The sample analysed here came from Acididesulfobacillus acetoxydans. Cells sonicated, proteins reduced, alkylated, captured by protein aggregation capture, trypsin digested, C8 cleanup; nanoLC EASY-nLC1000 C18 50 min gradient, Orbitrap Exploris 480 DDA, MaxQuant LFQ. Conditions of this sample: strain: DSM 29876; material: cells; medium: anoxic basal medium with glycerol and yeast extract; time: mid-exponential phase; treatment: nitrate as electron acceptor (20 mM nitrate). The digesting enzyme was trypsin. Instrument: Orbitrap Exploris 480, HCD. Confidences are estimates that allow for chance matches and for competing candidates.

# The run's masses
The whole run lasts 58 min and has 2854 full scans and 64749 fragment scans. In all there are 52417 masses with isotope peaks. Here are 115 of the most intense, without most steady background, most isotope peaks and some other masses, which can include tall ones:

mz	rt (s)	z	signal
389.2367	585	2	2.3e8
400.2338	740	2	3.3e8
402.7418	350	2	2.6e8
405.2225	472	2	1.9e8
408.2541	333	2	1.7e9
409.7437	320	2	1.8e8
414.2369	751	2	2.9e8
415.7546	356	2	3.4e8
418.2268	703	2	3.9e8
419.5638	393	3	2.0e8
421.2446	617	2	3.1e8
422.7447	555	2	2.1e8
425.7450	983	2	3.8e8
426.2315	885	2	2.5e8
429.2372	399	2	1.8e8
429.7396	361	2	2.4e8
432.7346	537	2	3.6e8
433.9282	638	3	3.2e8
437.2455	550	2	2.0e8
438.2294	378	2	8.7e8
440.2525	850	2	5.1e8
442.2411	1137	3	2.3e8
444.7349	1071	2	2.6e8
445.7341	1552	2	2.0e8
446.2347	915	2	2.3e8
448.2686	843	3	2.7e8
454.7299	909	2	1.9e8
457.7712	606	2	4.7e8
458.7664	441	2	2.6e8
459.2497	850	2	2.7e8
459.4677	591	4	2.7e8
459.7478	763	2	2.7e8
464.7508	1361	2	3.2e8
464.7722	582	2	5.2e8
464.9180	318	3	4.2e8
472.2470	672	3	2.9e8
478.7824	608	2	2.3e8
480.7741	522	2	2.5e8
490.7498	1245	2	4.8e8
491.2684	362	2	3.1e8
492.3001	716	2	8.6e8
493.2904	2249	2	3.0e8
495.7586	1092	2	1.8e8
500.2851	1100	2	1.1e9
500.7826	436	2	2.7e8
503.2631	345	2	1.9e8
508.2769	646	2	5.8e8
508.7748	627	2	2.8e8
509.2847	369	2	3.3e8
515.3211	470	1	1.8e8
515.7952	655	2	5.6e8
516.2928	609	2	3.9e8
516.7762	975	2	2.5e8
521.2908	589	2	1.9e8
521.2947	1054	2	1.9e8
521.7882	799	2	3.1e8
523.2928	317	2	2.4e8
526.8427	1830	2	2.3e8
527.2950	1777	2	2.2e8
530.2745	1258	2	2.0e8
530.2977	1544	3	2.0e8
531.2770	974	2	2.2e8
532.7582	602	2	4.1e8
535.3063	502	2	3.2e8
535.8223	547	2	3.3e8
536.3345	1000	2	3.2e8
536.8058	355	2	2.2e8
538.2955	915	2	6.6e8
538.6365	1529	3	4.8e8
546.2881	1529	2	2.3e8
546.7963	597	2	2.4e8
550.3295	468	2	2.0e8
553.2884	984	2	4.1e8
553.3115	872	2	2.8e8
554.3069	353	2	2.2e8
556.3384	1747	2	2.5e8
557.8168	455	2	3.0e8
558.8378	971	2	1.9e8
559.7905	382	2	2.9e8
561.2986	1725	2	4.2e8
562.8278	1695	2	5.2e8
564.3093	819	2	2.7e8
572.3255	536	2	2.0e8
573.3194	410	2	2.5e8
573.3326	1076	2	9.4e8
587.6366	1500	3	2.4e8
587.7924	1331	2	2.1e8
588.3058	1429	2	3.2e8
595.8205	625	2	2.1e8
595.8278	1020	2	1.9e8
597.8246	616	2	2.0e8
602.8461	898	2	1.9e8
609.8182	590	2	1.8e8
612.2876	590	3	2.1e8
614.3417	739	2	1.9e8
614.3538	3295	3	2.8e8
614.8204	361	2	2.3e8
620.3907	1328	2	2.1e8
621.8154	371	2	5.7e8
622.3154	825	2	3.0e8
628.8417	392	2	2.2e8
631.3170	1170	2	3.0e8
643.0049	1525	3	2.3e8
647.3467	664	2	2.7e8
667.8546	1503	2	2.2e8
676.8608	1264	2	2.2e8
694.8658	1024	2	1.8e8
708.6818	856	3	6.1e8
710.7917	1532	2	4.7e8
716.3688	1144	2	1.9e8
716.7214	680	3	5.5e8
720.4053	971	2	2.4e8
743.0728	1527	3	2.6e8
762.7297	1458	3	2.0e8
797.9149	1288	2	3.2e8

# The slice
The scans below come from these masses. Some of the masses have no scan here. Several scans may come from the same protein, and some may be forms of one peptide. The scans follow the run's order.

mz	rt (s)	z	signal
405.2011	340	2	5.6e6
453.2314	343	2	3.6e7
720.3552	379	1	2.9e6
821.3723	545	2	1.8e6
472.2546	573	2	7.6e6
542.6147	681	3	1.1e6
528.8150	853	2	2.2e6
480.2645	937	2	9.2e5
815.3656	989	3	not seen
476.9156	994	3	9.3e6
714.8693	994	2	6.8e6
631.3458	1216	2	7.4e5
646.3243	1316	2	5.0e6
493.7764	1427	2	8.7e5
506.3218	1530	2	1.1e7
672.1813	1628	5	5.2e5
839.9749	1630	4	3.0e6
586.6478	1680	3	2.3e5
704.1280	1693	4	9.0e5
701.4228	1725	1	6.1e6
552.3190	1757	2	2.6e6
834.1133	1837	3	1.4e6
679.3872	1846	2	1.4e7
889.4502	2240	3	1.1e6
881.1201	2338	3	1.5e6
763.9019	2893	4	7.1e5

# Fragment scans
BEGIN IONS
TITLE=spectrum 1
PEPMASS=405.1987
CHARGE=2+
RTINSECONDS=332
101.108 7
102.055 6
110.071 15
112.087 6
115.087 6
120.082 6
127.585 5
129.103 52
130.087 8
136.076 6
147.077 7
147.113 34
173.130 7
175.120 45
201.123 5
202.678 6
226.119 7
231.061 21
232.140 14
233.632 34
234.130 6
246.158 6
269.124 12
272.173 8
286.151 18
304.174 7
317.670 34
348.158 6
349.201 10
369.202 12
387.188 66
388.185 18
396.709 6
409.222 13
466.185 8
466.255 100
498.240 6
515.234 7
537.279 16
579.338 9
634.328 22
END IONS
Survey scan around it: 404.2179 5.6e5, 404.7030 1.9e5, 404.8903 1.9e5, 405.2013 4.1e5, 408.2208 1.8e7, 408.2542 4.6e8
Sequence: DDLPHGR
Conf.: 90%
Explained peaks:
mz,ion
110.071,imm H
112.087,imm R-NH3
175.120,y1
231.061,b2
232.140,y2
233.632,y4++
369.202,y3
466.255,y4
579.338,y5

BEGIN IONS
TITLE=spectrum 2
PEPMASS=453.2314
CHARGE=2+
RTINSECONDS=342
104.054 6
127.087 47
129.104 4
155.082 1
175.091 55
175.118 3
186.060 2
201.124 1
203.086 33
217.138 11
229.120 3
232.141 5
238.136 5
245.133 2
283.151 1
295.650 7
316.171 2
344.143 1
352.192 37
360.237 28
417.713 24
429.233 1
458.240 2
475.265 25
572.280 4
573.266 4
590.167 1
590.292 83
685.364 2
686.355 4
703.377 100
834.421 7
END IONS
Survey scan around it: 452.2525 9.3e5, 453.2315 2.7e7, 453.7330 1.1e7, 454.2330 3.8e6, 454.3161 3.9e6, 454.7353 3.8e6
Sequence: AMIDDKGR
Conf.: 99%
Explained peaks:
mz,ion
104.054,imm M
175.091,a2
175.118,y1
201.124,internal-ID-CO
203.086,b2
217.138,internal-MI-CO
229.120,internal-ID
232.141,y2
238.136,y4++
245.133,internal-MI
295.650,y5++
316.171,b3
352.192,y6++
360.237,y3
417.713,y7++
458.240,y4-NH3
475.265,y4
572.280,y5-H2O
573.266,y5-NH3
590.292,y5
685.364,y6-H2O
686.355,y6-NH3
703.377,y6
834.421,y7

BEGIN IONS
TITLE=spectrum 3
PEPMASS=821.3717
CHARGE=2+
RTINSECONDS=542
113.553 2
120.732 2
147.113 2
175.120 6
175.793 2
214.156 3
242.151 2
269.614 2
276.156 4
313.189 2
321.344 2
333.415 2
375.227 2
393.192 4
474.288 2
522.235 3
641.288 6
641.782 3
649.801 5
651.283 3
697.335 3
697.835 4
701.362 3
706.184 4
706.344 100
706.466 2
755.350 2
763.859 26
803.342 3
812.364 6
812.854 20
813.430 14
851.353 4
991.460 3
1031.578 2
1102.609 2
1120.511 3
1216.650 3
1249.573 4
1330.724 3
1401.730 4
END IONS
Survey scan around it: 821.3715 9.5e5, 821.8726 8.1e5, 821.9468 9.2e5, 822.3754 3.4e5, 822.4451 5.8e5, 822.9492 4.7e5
Sequence: DDLPHGRAEEESMR
Conf.: 99%
Explained peaks:
mz,ion
175.120,y1
393.192,y3
522.235,y4
641.288,y11-NH3++
649.801,y11++
651.283,y5
697.335,y12-H2O++
697.835,y12-NH3++
706.344,y12++
755.350,y13-NH3++
763.859,y13++
812.364,precursor-H2O++
812.854,precursor-NH3++
851.353,y7
991.460,b9
1120.511,b10
Probably co-isolated: QIANNAGKEGSVVVEK [z=2] - y1 147.113, b2 242.151, y2 276.156, b3 313.189, y3 375.227, y10 1031.578, y11 1102.609, y12 1216.650, y14 1401.730

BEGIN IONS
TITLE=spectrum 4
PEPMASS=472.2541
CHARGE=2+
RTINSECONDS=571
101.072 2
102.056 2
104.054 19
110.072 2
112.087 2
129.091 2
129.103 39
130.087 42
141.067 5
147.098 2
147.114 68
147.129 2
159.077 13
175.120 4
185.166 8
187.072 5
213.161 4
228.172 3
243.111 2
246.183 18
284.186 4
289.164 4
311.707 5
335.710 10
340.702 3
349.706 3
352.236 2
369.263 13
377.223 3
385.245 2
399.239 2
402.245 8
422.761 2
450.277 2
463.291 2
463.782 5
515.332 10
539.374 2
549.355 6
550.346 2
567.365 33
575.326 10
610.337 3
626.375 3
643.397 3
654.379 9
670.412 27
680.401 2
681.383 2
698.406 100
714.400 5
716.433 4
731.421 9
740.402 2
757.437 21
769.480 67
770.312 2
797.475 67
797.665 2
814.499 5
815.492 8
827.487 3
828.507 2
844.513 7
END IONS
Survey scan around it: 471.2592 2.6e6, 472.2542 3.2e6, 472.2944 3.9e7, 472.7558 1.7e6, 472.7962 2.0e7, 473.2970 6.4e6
Sequence: GEGGQLINR
Conf.: 90%
Explained peaks:
mz,ion
101.072,imm Q
102.056,imm E
112.087,imm R-NH3
159.077,a2
175.120,y1
187.072,b2
289.164,y2
402.245,y3
515.332,y4
643.397,y5
740.402,y7-NH3
757.437,y7

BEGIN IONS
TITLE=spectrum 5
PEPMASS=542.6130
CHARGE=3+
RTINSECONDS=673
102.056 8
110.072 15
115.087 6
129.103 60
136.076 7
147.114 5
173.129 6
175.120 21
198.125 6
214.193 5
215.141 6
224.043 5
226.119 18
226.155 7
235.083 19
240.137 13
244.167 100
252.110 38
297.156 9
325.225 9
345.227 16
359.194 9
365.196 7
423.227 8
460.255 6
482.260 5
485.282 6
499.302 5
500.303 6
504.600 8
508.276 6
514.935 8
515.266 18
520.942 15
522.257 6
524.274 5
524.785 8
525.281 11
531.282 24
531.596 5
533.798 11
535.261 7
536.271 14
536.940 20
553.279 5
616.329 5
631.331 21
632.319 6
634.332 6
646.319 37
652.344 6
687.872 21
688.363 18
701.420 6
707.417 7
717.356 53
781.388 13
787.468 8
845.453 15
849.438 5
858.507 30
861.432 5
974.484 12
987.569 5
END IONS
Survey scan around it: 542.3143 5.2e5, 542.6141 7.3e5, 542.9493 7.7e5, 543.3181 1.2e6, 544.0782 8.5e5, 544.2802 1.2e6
Sequence: NHLSTVEKADADGLR
Conf.: 90%
Explained peaks:
mz,ion
102.056,imm E
110.072,imm H
175.120,y1
235.083,b2-NH3
252.110,b2
345.227,y3
365.196,b3
423.227,y8++
460.255,y4
504.600,y14+++
525.281,a5
535.261,b5-H2O
536.940,precursor-NH3+++
553.279,b5
631.331,y12++
634.332,b6-H2O
646.319,y6
652.344,b6
687.872,y13++
717.356,y7
781.388,b7
845.453,y8
974.484,y9

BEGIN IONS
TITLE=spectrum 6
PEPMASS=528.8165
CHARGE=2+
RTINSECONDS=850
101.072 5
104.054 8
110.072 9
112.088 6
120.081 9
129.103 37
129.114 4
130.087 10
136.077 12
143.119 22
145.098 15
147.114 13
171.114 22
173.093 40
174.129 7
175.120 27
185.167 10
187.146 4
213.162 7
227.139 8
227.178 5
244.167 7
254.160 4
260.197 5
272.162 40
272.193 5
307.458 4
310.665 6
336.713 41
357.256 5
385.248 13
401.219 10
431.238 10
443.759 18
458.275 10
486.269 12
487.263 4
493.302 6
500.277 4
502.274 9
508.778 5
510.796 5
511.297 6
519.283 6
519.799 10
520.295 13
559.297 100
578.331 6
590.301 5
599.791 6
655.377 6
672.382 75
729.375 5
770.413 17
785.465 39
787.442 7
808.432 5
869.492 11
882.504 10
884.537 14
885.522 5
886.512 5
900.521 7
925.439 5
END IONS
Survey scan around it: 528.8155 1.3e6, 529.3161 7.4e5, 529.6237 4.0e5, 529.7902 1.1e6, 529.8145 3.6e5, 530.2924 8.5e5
Sequence: TAVILGAGGAAR
Conf.: 99%
Explained peaks:
mz,ion
112.088,imm R-NH3
129.114,imm R
143.119,internal-AV-CO
145.098,a2
171.114,internal-AV
173.093,b2
175.120,y1
185.167,internal-VI-CO
213.162,internal-VI
227.178,internal-IL
244.167,a3
272.162,b3
385.248,b4
431.238,y5
502.274,y6
520.295,precursor-NH3++
559.297,y7
672.382,y8
785.465,y9
882.504,b11
884.537,y10

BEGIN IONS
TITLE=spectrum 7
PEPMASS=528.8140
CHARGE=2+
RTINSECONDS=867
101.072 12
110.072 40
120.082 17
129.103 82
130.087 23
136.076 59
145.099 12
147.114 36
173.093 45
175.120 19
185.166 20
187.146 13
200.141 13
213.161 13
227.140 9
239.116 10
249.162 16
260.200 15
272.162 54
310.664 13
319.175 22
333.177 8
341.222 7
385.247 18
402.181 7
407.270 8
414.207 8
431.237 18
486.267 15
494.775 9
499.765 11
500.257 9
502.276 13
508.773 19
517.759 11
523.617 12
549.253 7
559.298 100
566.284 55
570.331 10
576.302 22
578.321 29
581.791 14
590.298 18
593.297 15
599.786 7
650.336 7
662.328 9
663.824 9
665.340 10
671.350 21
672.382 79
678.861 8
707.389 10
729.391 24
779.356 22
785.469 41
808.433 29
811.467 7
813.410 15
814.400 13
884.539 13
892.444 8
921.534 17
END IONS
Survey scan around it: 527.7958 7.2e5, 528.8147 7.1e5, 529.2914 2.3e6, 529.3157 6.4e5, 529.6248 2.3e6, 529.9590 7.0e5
Same precursor as scan 6 and at about the same time. Shared peaks include scan 6's b4, y1, y5, y6, y7, y8, y9 and y10.
Sequence: TAVILGAGGAAR
Conf.: 99%
Explained peaks:
mz,ion
145.099,a2
173.093,b2
175.120,y1
272.162,b3
385.247,b4
431.237,y5
502.276,y6
559.298,y7
672.382,y8
785.469,y9
811.467,b10
884.539,y10
Probably co-isolated: KTSNPHITHYFIK [z=3] - y1 147.114, y2 260.200, y3 407.270, y4 570.331, b6 665.340, y5 707.389

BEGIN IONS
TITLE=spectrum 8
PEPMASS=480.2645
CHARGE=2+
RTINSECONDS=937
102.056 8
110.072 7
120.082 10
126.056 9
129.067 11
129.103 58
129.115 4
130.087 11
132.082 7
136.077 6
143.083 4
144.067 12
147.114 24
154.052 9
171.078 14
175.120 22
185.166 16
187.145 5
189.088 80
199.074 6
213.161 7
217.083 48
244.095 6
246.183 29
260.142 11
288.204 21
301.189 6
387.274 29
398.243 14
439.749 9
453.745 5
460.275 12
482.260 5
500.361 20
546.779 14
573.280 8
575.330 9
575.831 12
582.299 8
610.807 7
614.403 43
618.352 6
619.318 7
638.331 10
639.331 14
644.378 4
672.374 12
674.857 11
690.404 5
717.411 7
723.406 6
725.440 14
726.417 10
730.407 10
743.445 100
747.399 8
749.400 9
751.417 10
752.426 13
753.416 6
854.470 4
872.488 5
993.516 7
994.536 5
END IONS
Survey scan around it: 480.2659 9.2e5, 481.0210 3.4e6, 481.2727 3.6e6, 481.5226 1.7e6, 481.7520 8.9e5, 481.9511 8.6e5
Sequence: SEENLVLR
Conf.: 99%
Explained peaks:
mz,ion
102.056,imm E
129.115,imm R
175.120,y1
185.166,internal-LV-CO
189.088,a2
199.074,b2-H2O
213.161,internal-LV
217.083,b2
244.095,internal-EN
288.204,y2
387.274,y3
500.361,y4
614.403,y5
725.440,y6-H2O
726.417,y6-NH3
743.445,y6
872.488,y7

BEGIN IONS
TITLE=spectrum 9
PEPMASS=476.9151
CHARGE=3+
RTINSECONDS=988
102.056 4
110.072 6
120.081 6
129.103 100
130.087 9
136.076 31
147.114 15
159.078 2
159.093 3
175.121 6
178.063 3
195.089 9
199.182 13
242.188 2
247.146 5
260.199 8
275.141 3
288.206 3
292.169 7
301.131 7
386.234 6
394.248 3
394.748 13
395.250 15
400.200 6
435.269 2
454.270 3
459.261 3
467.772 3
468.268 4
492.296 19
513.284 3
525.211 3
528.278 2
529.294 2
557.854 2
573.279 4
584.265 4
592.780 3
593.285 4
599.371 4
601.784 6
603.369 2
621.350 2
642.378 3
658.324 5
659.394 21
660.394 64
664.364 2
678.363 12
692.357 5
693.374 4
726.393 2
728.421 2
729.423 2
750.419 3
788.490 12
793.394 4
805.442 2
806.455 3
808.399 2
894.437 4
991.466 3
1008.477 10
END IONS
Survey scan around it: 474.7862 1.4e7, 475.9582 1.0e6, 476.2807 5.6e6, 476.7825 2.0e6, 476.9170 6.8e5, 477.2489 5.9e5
Sequence: LIGHNTDGEGFIR
Conf.: 99%
Explained peaks:
mz,ion
102.056,imm E
110.072,imm H
120.081,imm F
175.121,y1
199.182,a2
288.206,y2
435.269,y3
492.296,y4
573.279,y10++
592.780,y11-H2O++
601.784,y11++
621.350,y5
658.324,y12++
678.363,y6
793.394,y7
808.399,b8
894.437,y8
991.466,y9-NH3
1008.477,y9

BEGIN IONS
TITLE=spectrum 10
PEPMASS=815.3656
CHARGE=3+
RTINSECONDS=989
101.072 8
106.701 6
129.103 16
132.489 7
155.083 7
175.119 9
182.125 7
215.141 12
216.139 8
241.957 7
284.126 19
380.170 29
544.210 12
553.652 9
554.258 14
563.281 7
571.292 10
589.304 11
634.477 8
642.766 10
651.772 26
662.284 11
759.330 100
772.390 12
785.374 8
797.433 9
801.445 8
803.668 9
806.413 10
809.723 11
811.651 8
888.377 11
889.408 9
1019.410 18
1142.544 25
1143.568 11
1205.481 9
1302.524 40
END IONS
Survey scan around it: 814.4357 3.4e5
Sequence: ELSKMPAGAQEPGEMEPGGEEDR
Conf.: 90%
Explained peaks:
mz,ion
101.072,imm Q
155.083,internal-PG
175.119,y1
215.141,a2
284.126,internal-EPG
380.170,y7++
544.210,internal-PGEME
554.258,internal-PAGAQE
571.292,b5-H2O
589.304,b5
642.766,y12-H2O++
651.772,y12++
662.284,y6
759.330,y7
888.377,y8
1019.410,y9
1142.544,b11
1205.481,y11
1302.524,y12

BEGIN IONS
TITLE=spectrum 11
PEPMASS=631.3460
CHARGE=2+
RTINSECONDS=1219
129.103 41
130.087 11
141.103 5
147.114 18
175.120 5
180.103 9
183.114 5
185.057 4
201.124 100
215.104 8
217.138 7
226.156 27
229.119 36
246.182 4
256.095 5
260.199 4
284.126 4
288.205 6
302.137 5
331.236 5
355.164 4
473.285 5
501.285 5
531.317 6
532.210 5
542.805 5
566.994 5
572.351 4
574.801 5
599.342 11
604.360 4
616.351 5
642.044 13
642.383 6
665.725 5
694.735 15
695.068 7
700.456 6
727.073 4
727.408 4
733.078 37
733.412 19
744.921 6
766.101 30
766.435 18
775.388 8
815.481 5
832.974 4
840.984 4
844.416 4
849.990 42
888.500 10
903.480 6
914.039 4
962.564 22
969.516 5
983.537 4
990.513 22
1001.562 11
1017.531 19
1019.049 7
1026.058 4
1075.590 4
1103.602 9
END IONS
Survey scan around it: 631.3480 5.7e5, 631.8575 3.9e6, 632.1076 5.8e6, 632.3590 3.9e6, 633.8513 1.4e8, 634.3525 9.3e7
Sequence: LM(+15.99)WDKVGIQR
Conf.: 90%
Explained peaks:
mz,ion
175.120,y1
473.285,y4
501.285,y8++
542.805,y9-CH4SO++
572.351,y5
574.801,y9++
599.342,precursor-CH4SO++
700.456,y6
815.481,y7
983.537,y8-H2O
1001.562,y8
Probably co-isolated: DLVDSAPKPIKEKISKEDAEALK [z=4] - y1 147.114, b2 229.119, y2 260.199, y3 331.236, y5 531.317, y7 775.388, y8 903.480, y9 990.513, y10 1103.602

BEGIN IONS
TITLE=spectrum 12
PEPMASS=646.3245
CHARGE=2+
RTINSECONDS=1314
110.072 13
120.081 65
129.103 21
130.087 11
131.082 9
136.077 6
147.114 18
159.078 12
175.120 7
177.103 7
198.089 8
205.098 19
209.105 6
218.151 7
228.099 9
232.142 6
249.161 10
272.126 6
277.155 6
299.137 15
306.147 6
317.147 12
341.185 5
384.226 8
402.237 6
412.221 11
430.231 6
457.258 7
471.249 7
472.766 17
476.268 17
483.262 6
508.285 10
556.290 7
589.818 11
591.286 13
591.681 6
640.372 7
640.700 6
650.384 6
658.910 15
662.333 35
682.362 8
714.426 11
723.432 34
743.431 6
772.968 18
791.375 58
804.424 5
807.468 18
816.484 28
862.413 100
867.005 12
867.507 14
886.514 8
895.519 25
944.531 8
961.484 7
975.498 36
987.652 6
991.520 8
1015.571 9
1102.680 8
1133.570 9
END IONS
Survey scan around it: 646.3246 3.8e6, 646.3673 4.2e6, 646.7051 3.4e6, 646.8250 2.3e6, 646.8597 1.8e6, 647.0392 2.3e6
Sequence: ASGTLAEADMLGR
Conf.: 99%
Explained peaks:
mz,ion
131.082,a2
159.078,b2
175.120,y1
198.089,b3-H2O
232.142,y2
272.126,internal-AEA
299.137,b4-H2O
317.147,b4
402.237,a5
412.221,b5-H2O
430.231,b5
476.268,y4
483.262,b6-H2O
662.333,y6
791.375,y7
862.413,y8
975.498,y9
1133.570,y11
Probably co-isolated: IYAHAIYELAK [z=2] - y1 147.114, y2 218.151, b2 277.155, b5 556.290, y7 807.468, y8 944.531, b8 961.484

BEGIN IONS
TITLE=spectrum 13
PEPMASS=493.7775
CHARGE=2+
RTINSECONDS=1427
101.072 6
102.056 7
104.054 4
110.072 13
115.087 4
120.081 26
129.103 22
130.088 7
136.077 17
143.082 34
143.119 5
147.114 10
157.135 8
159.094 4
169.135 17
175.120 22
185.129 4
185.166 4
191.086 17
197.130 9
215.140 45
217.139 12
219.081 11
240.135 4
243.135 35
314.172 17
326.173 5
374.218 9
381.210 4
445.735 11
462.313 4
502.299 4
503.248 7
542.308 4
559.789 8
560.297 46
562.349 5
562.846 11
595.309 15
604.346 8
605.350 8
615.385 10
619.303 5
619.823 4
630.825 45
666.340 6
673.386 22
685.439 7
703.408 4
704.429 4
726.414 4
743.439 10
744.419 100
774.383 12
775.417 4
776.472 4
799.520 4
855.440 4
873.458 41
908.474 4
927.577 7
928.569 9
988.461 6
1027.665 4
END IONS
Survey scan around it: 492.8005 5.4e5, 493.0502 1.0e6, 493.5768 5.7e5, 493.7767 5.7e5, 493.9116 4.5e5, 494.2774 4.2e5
Sequence: IEALWQAR
Conf.: 99%
Explained peaks:
mz,ion
101.072,imm Q
102.056,imm E
157.135,internal-AL-CO
159.094,imm W
175.120,y1
185.129,internal-AL
215.140,a2
243.135,b2
314.172,b3
374.218,y3
560.297,y4
673.386,y5
744.419,y6
873.458,y7

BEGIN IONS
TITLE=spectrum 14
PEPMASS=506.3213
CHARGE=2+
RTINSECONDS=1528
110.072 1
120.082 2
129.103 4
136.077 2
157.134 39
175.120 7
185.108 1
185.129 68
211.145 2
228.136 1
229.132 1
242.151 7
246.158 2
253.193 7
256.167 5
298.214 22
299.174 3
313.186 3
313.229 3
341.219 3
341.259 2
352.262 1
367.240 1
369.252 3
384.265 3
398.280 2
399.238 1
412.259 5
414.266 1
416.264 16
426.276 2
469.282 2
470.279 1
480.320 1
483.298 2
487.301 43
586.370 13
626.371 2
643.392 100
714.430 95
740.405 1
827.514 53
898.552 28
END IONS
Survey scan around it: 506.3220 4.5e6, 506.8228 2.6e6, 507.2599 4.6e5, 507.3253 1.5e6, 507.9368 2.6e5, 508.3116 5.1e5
Sequence: IALAGVAGLAR
Conf.: 99%
Explained peaks:
mz,ion
157.134,a2
175.120,y1
185.129,b2
228.136,internal-AGV
229.132,y2-NH3
242.151,internal-LAG
246.158,y2
256.167,internal-ALA
298.214,b3
299.174,internal-AGVA
313.186,internal-ALAG
341.219,internal-LAGV
341.259,a4
369.252,b4
398.280,a5
399.238,y4-NH3
416.264,y4
426.276,b5
470.279,y5-NH3
487.301,y5
586.370,y6
626.371,y7-NH3
643.392,y7
714.430,y8
827.514,y9
898.552,y10

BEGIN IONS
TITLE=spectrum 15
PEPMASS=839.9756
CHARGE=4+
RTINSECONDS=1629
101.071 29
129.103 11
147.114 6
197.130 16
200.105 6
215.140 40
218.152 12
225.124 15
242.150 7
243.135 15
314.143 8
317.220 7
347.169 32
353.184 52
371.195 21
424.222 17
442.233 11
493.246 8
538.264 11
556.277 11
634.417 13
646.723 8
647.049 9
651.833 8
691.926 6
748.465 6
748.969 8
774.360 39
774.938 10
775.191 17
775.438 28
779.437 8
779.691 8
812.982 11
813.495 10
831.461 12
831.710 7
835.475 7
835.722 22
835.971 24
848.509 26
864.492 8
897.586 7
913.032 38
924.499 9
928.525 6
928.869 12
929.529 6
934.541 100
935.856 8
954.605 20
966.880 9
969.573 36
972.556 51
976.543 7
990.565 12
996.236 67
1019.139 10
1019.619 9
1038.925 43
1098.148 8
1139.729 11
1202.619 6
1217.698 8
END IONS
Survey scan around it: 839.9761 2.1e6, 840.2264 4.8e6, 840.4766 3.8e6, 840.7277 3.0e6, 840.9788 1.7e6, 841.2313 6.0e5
Sequence: ELQANPNRPAAGTVIEAELDKGKGPVATVLVAK
Conf.: 99%
Explained peaks:
mz,ion
101.071,imm Q
129.103,y1-H2O
147.114,y1
197.130,internal-PV
200.105,internal-QA
215.140,a2
218.152,y2
225.124,b2-H2O
242.150,internal-LQ
243.135,b2
317.220,y3
353.184,b3-H2O
371.195,b3
424.222,b4-H2O
442.233,b4
538.264,b5-H2O
556.277,b5
634.417,y13++
646.723,y19+++
651.833,b13-H2O++
691.926,y14++
748.465,y15++
748.969,y15++ isotope
812.982,y16++
835.475,precursor-H2O++++
835.722,precursor-NH3++++
835.971,precursor-NH3++++ isotope
848.509,y17++
897.586,y9
913.032,y18++
934.541,y28+++
954.605,y10
969.573,y19++
972.556,y29+++
976.543,b29+++
996.236,y30+++
1038.925,y31+++
1098.148,y22++
1139.729,y12
1217.698,y25++

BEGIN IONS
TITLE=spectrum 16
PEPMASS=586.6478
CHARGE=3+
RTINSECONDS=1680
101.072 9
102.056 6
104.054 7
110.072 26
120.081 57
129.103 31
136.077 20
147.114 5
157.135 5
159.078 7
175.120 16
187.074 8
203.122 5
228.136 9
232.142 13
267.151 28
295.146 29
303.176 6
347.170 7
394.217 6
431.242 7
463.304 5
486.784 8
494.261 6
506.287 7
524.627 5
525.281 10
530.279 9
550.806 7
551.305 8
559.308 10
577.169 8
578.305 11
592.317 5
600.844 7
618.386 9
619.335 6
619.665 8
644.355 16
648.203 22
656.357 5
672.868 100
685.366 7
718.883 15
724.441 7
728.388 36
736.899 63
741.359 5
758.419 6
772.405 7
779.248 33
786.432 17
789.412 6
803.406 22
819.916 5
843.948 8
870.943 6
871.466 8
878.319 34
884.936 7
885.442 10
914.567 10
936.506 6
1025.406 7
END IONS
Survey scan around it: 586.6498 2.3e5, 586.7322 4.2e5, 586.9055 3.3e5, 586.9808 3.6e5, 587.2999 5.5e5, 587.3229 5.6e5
Sequence: ADVQGSVEALRQSLER
Conf.: 99%
Explained peaks:
mz,ion
101.072,imm Q
102.056,imm E
159.078,a2
175.120,y1
187.074,b2
486.784,y8++
524.627,y14+++
551.305,y9++
600.844,y10++
644.355,y11++
672.868,y12++
718.883,b14-H2O++
728.388,y13-NH3++
736.899,y13++
786.432,y14++
843.948,y15++

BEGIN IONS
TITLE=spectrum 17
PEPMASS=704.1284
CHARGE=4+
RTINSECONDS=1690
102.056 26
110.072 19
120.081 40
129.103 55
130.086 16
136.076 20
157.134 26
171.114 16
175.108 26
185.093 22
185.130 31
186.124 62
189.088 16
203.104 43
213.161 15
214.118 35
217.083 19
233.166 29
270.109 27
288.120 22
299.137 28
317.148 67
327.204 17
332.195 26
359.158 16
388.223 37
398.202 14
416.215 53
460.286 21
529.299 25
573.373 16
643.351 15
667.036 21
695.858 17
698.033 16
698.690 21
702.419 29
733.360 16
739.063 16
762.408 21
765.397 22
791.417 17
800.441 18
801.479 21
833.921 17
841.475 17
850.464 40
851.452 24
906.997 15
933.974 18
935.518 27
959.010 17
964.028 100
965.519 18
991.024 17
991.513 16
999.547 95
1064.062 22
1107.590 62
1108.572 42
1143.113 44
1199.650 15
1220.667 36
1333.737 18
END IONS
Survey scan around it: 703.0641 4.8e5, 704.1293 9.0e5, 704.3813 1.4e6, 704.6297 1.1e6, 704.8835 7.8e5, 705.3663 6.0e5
Sequence: TTNVIASEAGGITQHIGAYQVEIKGQK
Conf.: 99%
Explained peaks:
mz,ion
102.056,imm E
110.072,imm H
129.103,y1-H2O
130.086,y1-NH3
136.076,imm Y
157.134,internal-IA-CO
171.114,internal-GI
175.108,a2
185.093,b2-H2O
185.130,internal-IA
186.124,internal-KG
189.088,internal-SE-CO
203.104,b2
213.161,internal-VI
214.118,internal-NV
217.083,internal-SE
270.109,internal-ASE-H2O
288.120,internal-ASE
299.137,b3-H2O
317.148,b3
327.204,internal-NVI
332.195,y3
359.158,internal-ASEA
388.223,a4
398.202,b4-H2O
416.215,b4
460.286,y4
529.299,b5
573.373,y5
702.419,y6
762.408,y22+++
791.417,y14-NH3++
801.479,y7
850.464,y15++
906.997,y16++
933.974,b19-H2O++
935.518,y17++
964.028,y18++
991.024,y19-NH3++
999.547,y19++
1064.062,y20++
1107.590,y21++
1143.113,y22++
1199.650,y23++
1220.667,y11
1333.737,y12

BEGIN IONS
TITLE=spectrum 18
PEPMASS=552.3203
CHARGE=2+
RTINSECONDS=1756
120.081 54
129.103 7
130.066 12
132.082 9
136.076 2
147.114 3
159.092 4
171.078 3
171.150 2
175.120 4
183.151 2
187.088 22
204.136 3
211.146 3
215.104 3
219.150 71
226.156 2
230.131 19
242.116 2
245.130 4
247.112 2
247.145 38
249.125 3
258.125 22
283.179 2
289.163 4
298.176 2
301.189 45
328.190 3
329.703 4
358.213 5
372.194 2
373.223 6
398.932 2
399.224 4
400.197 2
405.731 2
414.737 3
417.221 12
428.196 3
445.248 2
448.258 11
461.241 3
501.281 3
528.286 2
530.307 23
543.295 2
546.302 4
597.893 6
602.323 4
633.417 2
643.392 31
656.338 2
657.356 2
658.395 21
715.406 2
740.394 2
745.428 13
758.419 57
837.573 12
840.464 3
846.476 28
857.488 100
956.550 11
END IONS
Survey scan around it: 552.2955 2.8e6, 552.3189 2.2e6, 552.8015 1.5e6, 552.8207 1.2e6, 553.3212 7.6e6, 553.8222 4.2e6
Sequence: FVVDLLQNR
Conf.: 99%
Explained peaks:
mz,ion
120.081,imm F
175.120,y1
215.104,internal-VD
219.150,a2
247.145,b2
289.163,y2
328.190,internal-VDL
400.197,y3-NH3
417.221,y3
461.241,b4
530.307,y4
643.392,y5
758.419,y6
840.464,y7-NH3
857.488,y7
956.550,y8
Probably co-isolated: AWTSPLFPGK [z=2] - y1 147.114, y2 204.136, b2 258.125, y3 301.189, y4 448.258, b6 656.338, y6 658.395, y7 745.428, y8 846.476

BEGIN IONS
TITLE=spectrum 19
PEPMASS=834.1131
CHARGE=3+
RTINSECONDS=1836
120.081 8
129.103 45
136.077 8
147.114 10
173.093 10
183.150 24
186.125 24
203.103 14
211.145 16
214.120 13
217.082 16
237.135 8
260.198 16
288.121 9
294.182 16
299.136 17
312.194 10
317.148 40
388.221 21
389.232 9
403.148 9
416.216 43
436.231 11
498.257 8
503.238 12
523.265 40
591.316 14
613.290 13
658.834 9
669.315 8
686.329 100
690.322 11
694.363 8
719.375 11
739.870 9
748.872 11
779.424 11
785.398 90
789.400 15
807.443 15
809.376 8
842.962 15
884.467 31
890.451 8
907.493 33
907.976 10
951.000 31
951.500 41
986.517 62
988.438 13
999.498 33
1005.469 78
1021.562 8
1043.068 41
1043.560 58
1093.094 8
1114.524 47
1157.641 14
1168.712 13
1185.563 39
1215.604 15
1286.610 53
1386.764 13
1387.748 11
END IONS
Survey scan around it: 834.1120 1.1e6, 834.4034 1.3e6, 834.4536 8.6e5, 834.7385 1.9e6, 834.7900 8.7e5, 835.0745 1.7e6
Against scan 17, the neutral mass is about 313.17 Da lighter. The peaks in common include that scan's b2, b3 and b4. Moved by the same mass, divided by the ion's charge: that scan's y4 to 147.114 (y1 here), y5 to 260.198 (y2 here), y11 to 907.493 (y8 here), y18++ to 807.443 (y15++ here), y19++ to 842.962 (y16++ here).
Sequence: TTNVIASEAGGITQHIGAYQVEIK
Conf.: 99%
Explained peaks:
mz,ion
129.103,y1-H2O
136.077,imm Y
147.114,y1
203.103,b2
260.198,y2
288.121,internal-ASE
299.136,b3-H2O
317.148,b3
388.221,a4
416.216,b4
779.424,y6
807.443,y15++
842.962,y16++
890.451,y8-NH3
907.493,y8
951.000,y18++
951.500,y18++ isotope
986.517,y19++
1043.068,y20++
1043.560,y20++ isotope
1157.641,y10
1386.764,y12
Probably co-isolated: TDVKFQNGDPLTADDVVYSFNR [z=3] - b2 217.082, y3 436.231, y4 523.265, b5 591.316, y5 686.329, b6 719.375, y6 785.398, y7 884.467, y8 999.498, b9 1005.469, y9 1114.524, y10 1185.563, b11 1215.604, y11 1286.610

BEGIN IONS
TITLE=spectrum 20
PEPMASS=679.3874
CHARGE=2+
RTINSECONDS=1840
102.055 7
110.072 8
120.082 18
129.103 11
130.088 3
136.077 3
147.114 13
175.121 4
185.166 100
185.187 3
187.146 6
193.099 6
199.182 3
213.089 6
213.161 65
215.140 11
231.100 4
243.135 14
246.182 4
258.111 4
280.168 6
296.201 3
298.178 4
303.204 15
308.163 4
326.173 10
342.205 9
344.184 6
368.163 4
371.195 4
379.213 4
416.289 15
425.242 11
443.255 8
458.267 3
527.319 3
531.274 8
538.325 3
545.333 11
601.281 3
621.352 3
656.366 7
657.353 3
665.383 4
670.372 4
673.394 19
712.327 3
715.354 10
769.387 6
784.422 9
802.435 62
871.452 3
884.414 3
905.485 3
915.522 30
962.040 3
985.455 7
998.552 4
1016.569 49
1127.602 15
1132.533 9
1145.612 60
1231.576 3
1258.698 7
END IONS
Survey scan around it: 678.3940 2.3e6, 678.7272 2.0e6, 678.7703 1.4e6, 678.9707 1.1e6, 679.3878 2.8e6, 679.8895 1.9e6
Sequence: VLETIEQELGVK
Conf.: 99%
Explained peaks:
mz,ion
102.055,imm E
129.103,y1-H2O
130.088,y1-NH3
147.114,y1
185.166,a2
187.146,internal-TI-CO
213.089,internal-ET-H2O
213.161,b2
215.140,internal-TI
231.100,internal-ET
243.135,internal-LE
246.182,y2
258.111,internal-EQ
303.204,y3
326.173,internal-LET-H2O
342.205,b3
344.184,internal-LET
371.195,internal-IEQ
416.289,y4
425.242,b4-H2O
443.255,b4
458.267,y8++
527.319,y5-H2O
538.325,b5-H2O
545.333,y5
656.366,y6-NH3
673.394,y6
784.422,y7-H2O
802.435,y7
915.522,y8
998.552,y9-H2O
1016.569,y9
1127.602,y10-H2O
1145.612,y10
1258.698,y11
Probably co-isolated: GYFLEPTVFTDTHPQMR [z=3] - y1 175.121, b3 368.163, y4 531.274, y6 769.387, y7 884.414, y8 985.455, y9 1132.533

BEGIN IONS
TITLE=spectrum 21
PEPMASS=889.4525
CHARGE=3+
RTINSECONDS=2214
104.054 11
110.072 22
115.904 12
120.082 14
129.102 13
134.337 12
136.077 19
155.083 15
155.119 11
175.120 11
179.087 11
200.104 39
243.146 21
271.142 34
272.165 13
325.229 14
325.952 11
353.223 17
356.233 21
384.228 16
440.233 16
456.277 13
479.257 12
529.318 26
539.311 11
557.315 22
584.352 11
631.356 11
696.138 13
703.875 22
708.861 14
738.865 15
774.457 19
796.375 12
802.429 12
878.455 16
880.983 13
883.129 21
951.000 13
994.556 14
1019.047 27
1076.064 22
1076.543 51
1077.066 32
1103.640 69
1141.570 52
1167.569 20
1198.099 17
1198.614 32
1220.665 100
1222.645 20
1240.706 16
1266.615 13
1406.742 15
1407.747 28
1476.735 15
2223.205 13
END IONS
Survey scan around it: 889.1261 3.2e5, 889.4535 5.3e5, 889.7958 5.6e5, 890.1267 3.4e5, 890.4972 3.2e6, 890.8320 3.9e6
Sequence: AGAALMDMEFLQFHPTAIHLAGAPR via the M+1 peak
Conf.: 45%
Alternative assignments: AGAALMDMEFLQ(+0.98)FHPTAIHLAGAPR, 40%
Either deamidation, or the instrument picked a heavier isotope.
Explained peaks for the leading candidate:
mz,ion
104.054,imm M
110.072,imm H
120.082,imm F
175.120,y1
200.104,b3
243.146,a4
271.142,b4
356.233,a5
384.228,b5
584.352,y6
883.129,precursor-H2O+++
1076.064,y19++
1103.640,y11
1141.570,y20++
1198.099,y21++
1240.706,y12

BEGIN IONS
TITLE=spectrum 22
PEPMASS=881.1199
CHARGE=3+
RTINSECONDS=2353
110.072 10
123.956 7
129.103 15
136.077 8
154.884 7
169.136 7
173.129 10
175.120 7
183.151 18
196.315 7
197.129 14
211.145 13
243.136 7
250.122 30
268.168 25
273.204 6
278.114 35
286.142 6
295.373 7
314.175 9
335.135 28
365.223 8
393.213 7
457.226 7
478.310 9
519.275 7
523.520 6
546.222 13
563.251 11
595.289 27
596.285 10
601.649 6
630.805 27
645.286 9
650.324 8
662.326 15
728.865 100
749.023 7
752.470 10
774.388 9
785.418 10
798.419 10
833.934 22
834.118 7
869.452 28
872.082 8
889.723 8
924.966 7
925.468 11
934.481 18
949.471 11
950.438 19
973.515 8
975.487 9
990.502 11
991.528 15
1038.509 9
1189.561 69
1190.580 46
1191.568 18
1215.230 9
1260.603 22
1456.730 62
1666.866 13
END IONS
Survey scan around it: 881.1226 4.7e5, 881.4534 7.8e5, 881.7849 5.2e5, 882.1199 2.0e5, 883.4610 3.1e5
Sequence: NYGLDVLEAPIPVAPAAHYMMGGVR
Conf.: 99%
Explained peaks:
mz,ion
110.072,imm H
136.077,imm Y
169.136,internal-PV-CO
175.120,y1
183.151,internal-PI-CO
197.129,internal-PV
211.145,internal-PI
243.136,internal-LE
250.122,a2
268.168,internal-PVA
278.114,b2
286.142,internal-GLD
314.175,internal-LEA
335.135,b3
365.223,internal-PVAP
519.275,y5
546.222,b5-NH3
563.251,b5
595.289,y11++
630.805,y12++
645.286,b6-NH3
662.326,b6
728.865,y14++
785.418,y15++
833.934,y16++
869.452,y17++
924.966,y18-H2O++
925.468,y18-NH3++
950.438,y8
975.487,b9
990.502,y19++
1189.561,y11
1260.603,y12
1456.730,y14
1666.866,y16

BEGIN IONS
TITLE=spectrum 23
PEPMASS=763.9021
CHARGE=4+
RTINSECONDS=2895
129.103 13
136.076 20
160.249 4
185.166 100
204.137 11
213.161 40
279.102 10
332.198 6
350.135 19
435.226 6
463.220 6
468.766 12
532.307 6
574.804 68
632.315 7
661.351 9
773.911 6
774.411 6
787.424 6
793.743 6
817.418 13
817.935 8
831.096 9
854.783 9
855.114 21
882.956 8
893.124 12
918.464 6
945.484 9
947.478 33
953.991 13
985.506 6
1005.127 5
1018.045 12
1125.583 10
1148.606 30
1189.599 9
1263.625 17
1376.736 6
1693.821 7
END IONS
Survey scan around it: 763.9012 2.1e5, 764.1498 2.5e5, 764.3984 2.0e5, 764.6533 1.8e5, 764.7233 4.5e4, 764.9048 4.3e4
Sequence: VIYDAIEDVKAAMSGLLDPDFKETVQGK
Conf.: 99%
Explained peaks:
mz,ion
129.103,y1-H2O
136.076,imm Y
185.166,a2
204.137,y2
213.161,b2
279.102,internal-YD
332.198,y3
350.135,internal-YDA
463.220,internal-IYDA
468.766,y8++
532.307,y5
574.804,y10++
632.315,y11++
661.351,y6
773.911,y14++
774.411,y14++ isotope
817.418,y15++
831.096,y23+++
854.783,y24+++
855.114,y24+++ isotope
882.956,y16++
893.124,y25+++
918.464,y17++
945.484,y18-NH3++
947.478,y26+++
953.991,y18++
1018.045,y19++
1148.606,y10
1189.599,y22++
1263.625,y11
1376.736,y12

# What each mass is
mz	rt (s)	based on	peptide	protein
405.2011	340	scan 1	DDLPHGR	L-aspartate oxidase (A0A8S0WVX0)
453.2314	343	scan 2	AMIDDKGR	infB
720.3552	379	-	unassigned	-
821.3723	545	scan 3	DDLPHGRAEEESMR	L-aspartate oxidase (A0A8S0WVX0)
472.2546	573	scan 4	GEGGQLINR	L-aspartate oxidase (A0A8S0WVX0)
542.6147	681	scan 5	NHLSTVEKADADGLR	infB
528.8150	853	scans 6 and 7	TAVILGAGGAAR	aroK
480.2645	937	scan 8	SEENLVLR	aroK
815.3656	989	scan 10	ELSKMPAGAQEPGEMEPGGEEDR	aroK
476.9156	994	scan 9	LIGHNTDGEGFIR	aroK
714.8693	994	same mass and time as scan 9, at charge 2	LIGHNTDGEGFIR	aroK
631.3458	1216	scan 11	LM(+15.99)WDKVGIQR	L-aspartate oxidase (A0A8S0WVX0)
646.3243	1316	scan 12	ASGTLAEADMLGR	Protein involved in formate dehydrogenase formation (A0A8S0X642)
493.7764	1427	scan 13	IEALWQAR	aroK
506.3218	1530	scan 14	IALAGVAGLAR	Protein involved in formate dehydrogenase formation (A0A8S0X642)
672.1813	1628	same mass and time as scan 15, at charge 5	ELQANPNRPAAGTVIEAELDKGKGPVATVLVAK	infB
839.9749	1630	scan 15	ELQANPNRPAAGTVIEAELDKGKGPVATVLVAK	infB
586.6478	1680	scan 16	ADVQGSVEALRQSLER	infB
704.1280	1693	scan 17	TTNVIASEAGGITQHIGAYQVEIKGQK	infB
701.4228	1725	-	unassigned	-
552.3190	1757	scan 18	FVVDLLQNR	L-aspartate oxidase (A0A8S0WVX0)
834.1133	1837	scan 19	TTNVIASEAGGITQHIGAYQVEIK	infB
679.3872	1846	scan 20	VLETIEQELGVK	NADH-quinone oxidoreductase subunit E-like (A0A8S0WX46)
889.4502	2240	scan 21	AGAALMDMEFLQFHPTAIHLAGAPR via the M+1 peak (uncertain)	L-aspartate oxidase (A0A8S0WVX0)
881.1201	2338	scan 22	NYGLDVLEAPIPVAPAAHYMMGGVR	L-aspartate oxidase (A0A8S0WVX0)
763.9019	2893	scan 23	VIYDAIEDVKAAMSGLLDPDFKETVQGK	infB

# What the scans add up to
- Scans 1, 3, 4, 11, 18, 21 and 22: 7 peptides of L-aspartate oxidase (DEACI_0555, A0A8S0WVX0). These scans cover residues 166-174, 230-254, 263-271, 329-353, 439-452 and 458-467 of its 556 residues.
- Scans 2, 5, 15, 16, 17, 19 and 23: 7 peptides of Translation initiation factor IF-2 (infB, A0A8S0W4N6). These scans cover residues 33-47, 572-598, 715-747, 767-774, 854-869 and 929-956 of its 1048 residues.
- Scans 6, 7, 8, 9, 10 and 13: 5 peptides of Multifunctional fusion protein (aroK, A0A8S0WYP1). These scans cover residues 96-108, 121-132, 341-348, 410-417 and 445-467 of its 467 residues.
- Scans 12 and 14: 2 peptides of Protein involved in formate dehydrogenase formation (DEACI_2863, A0A8S0X642). These scans cover residues 126-138 and 141-151 of its 283 residues.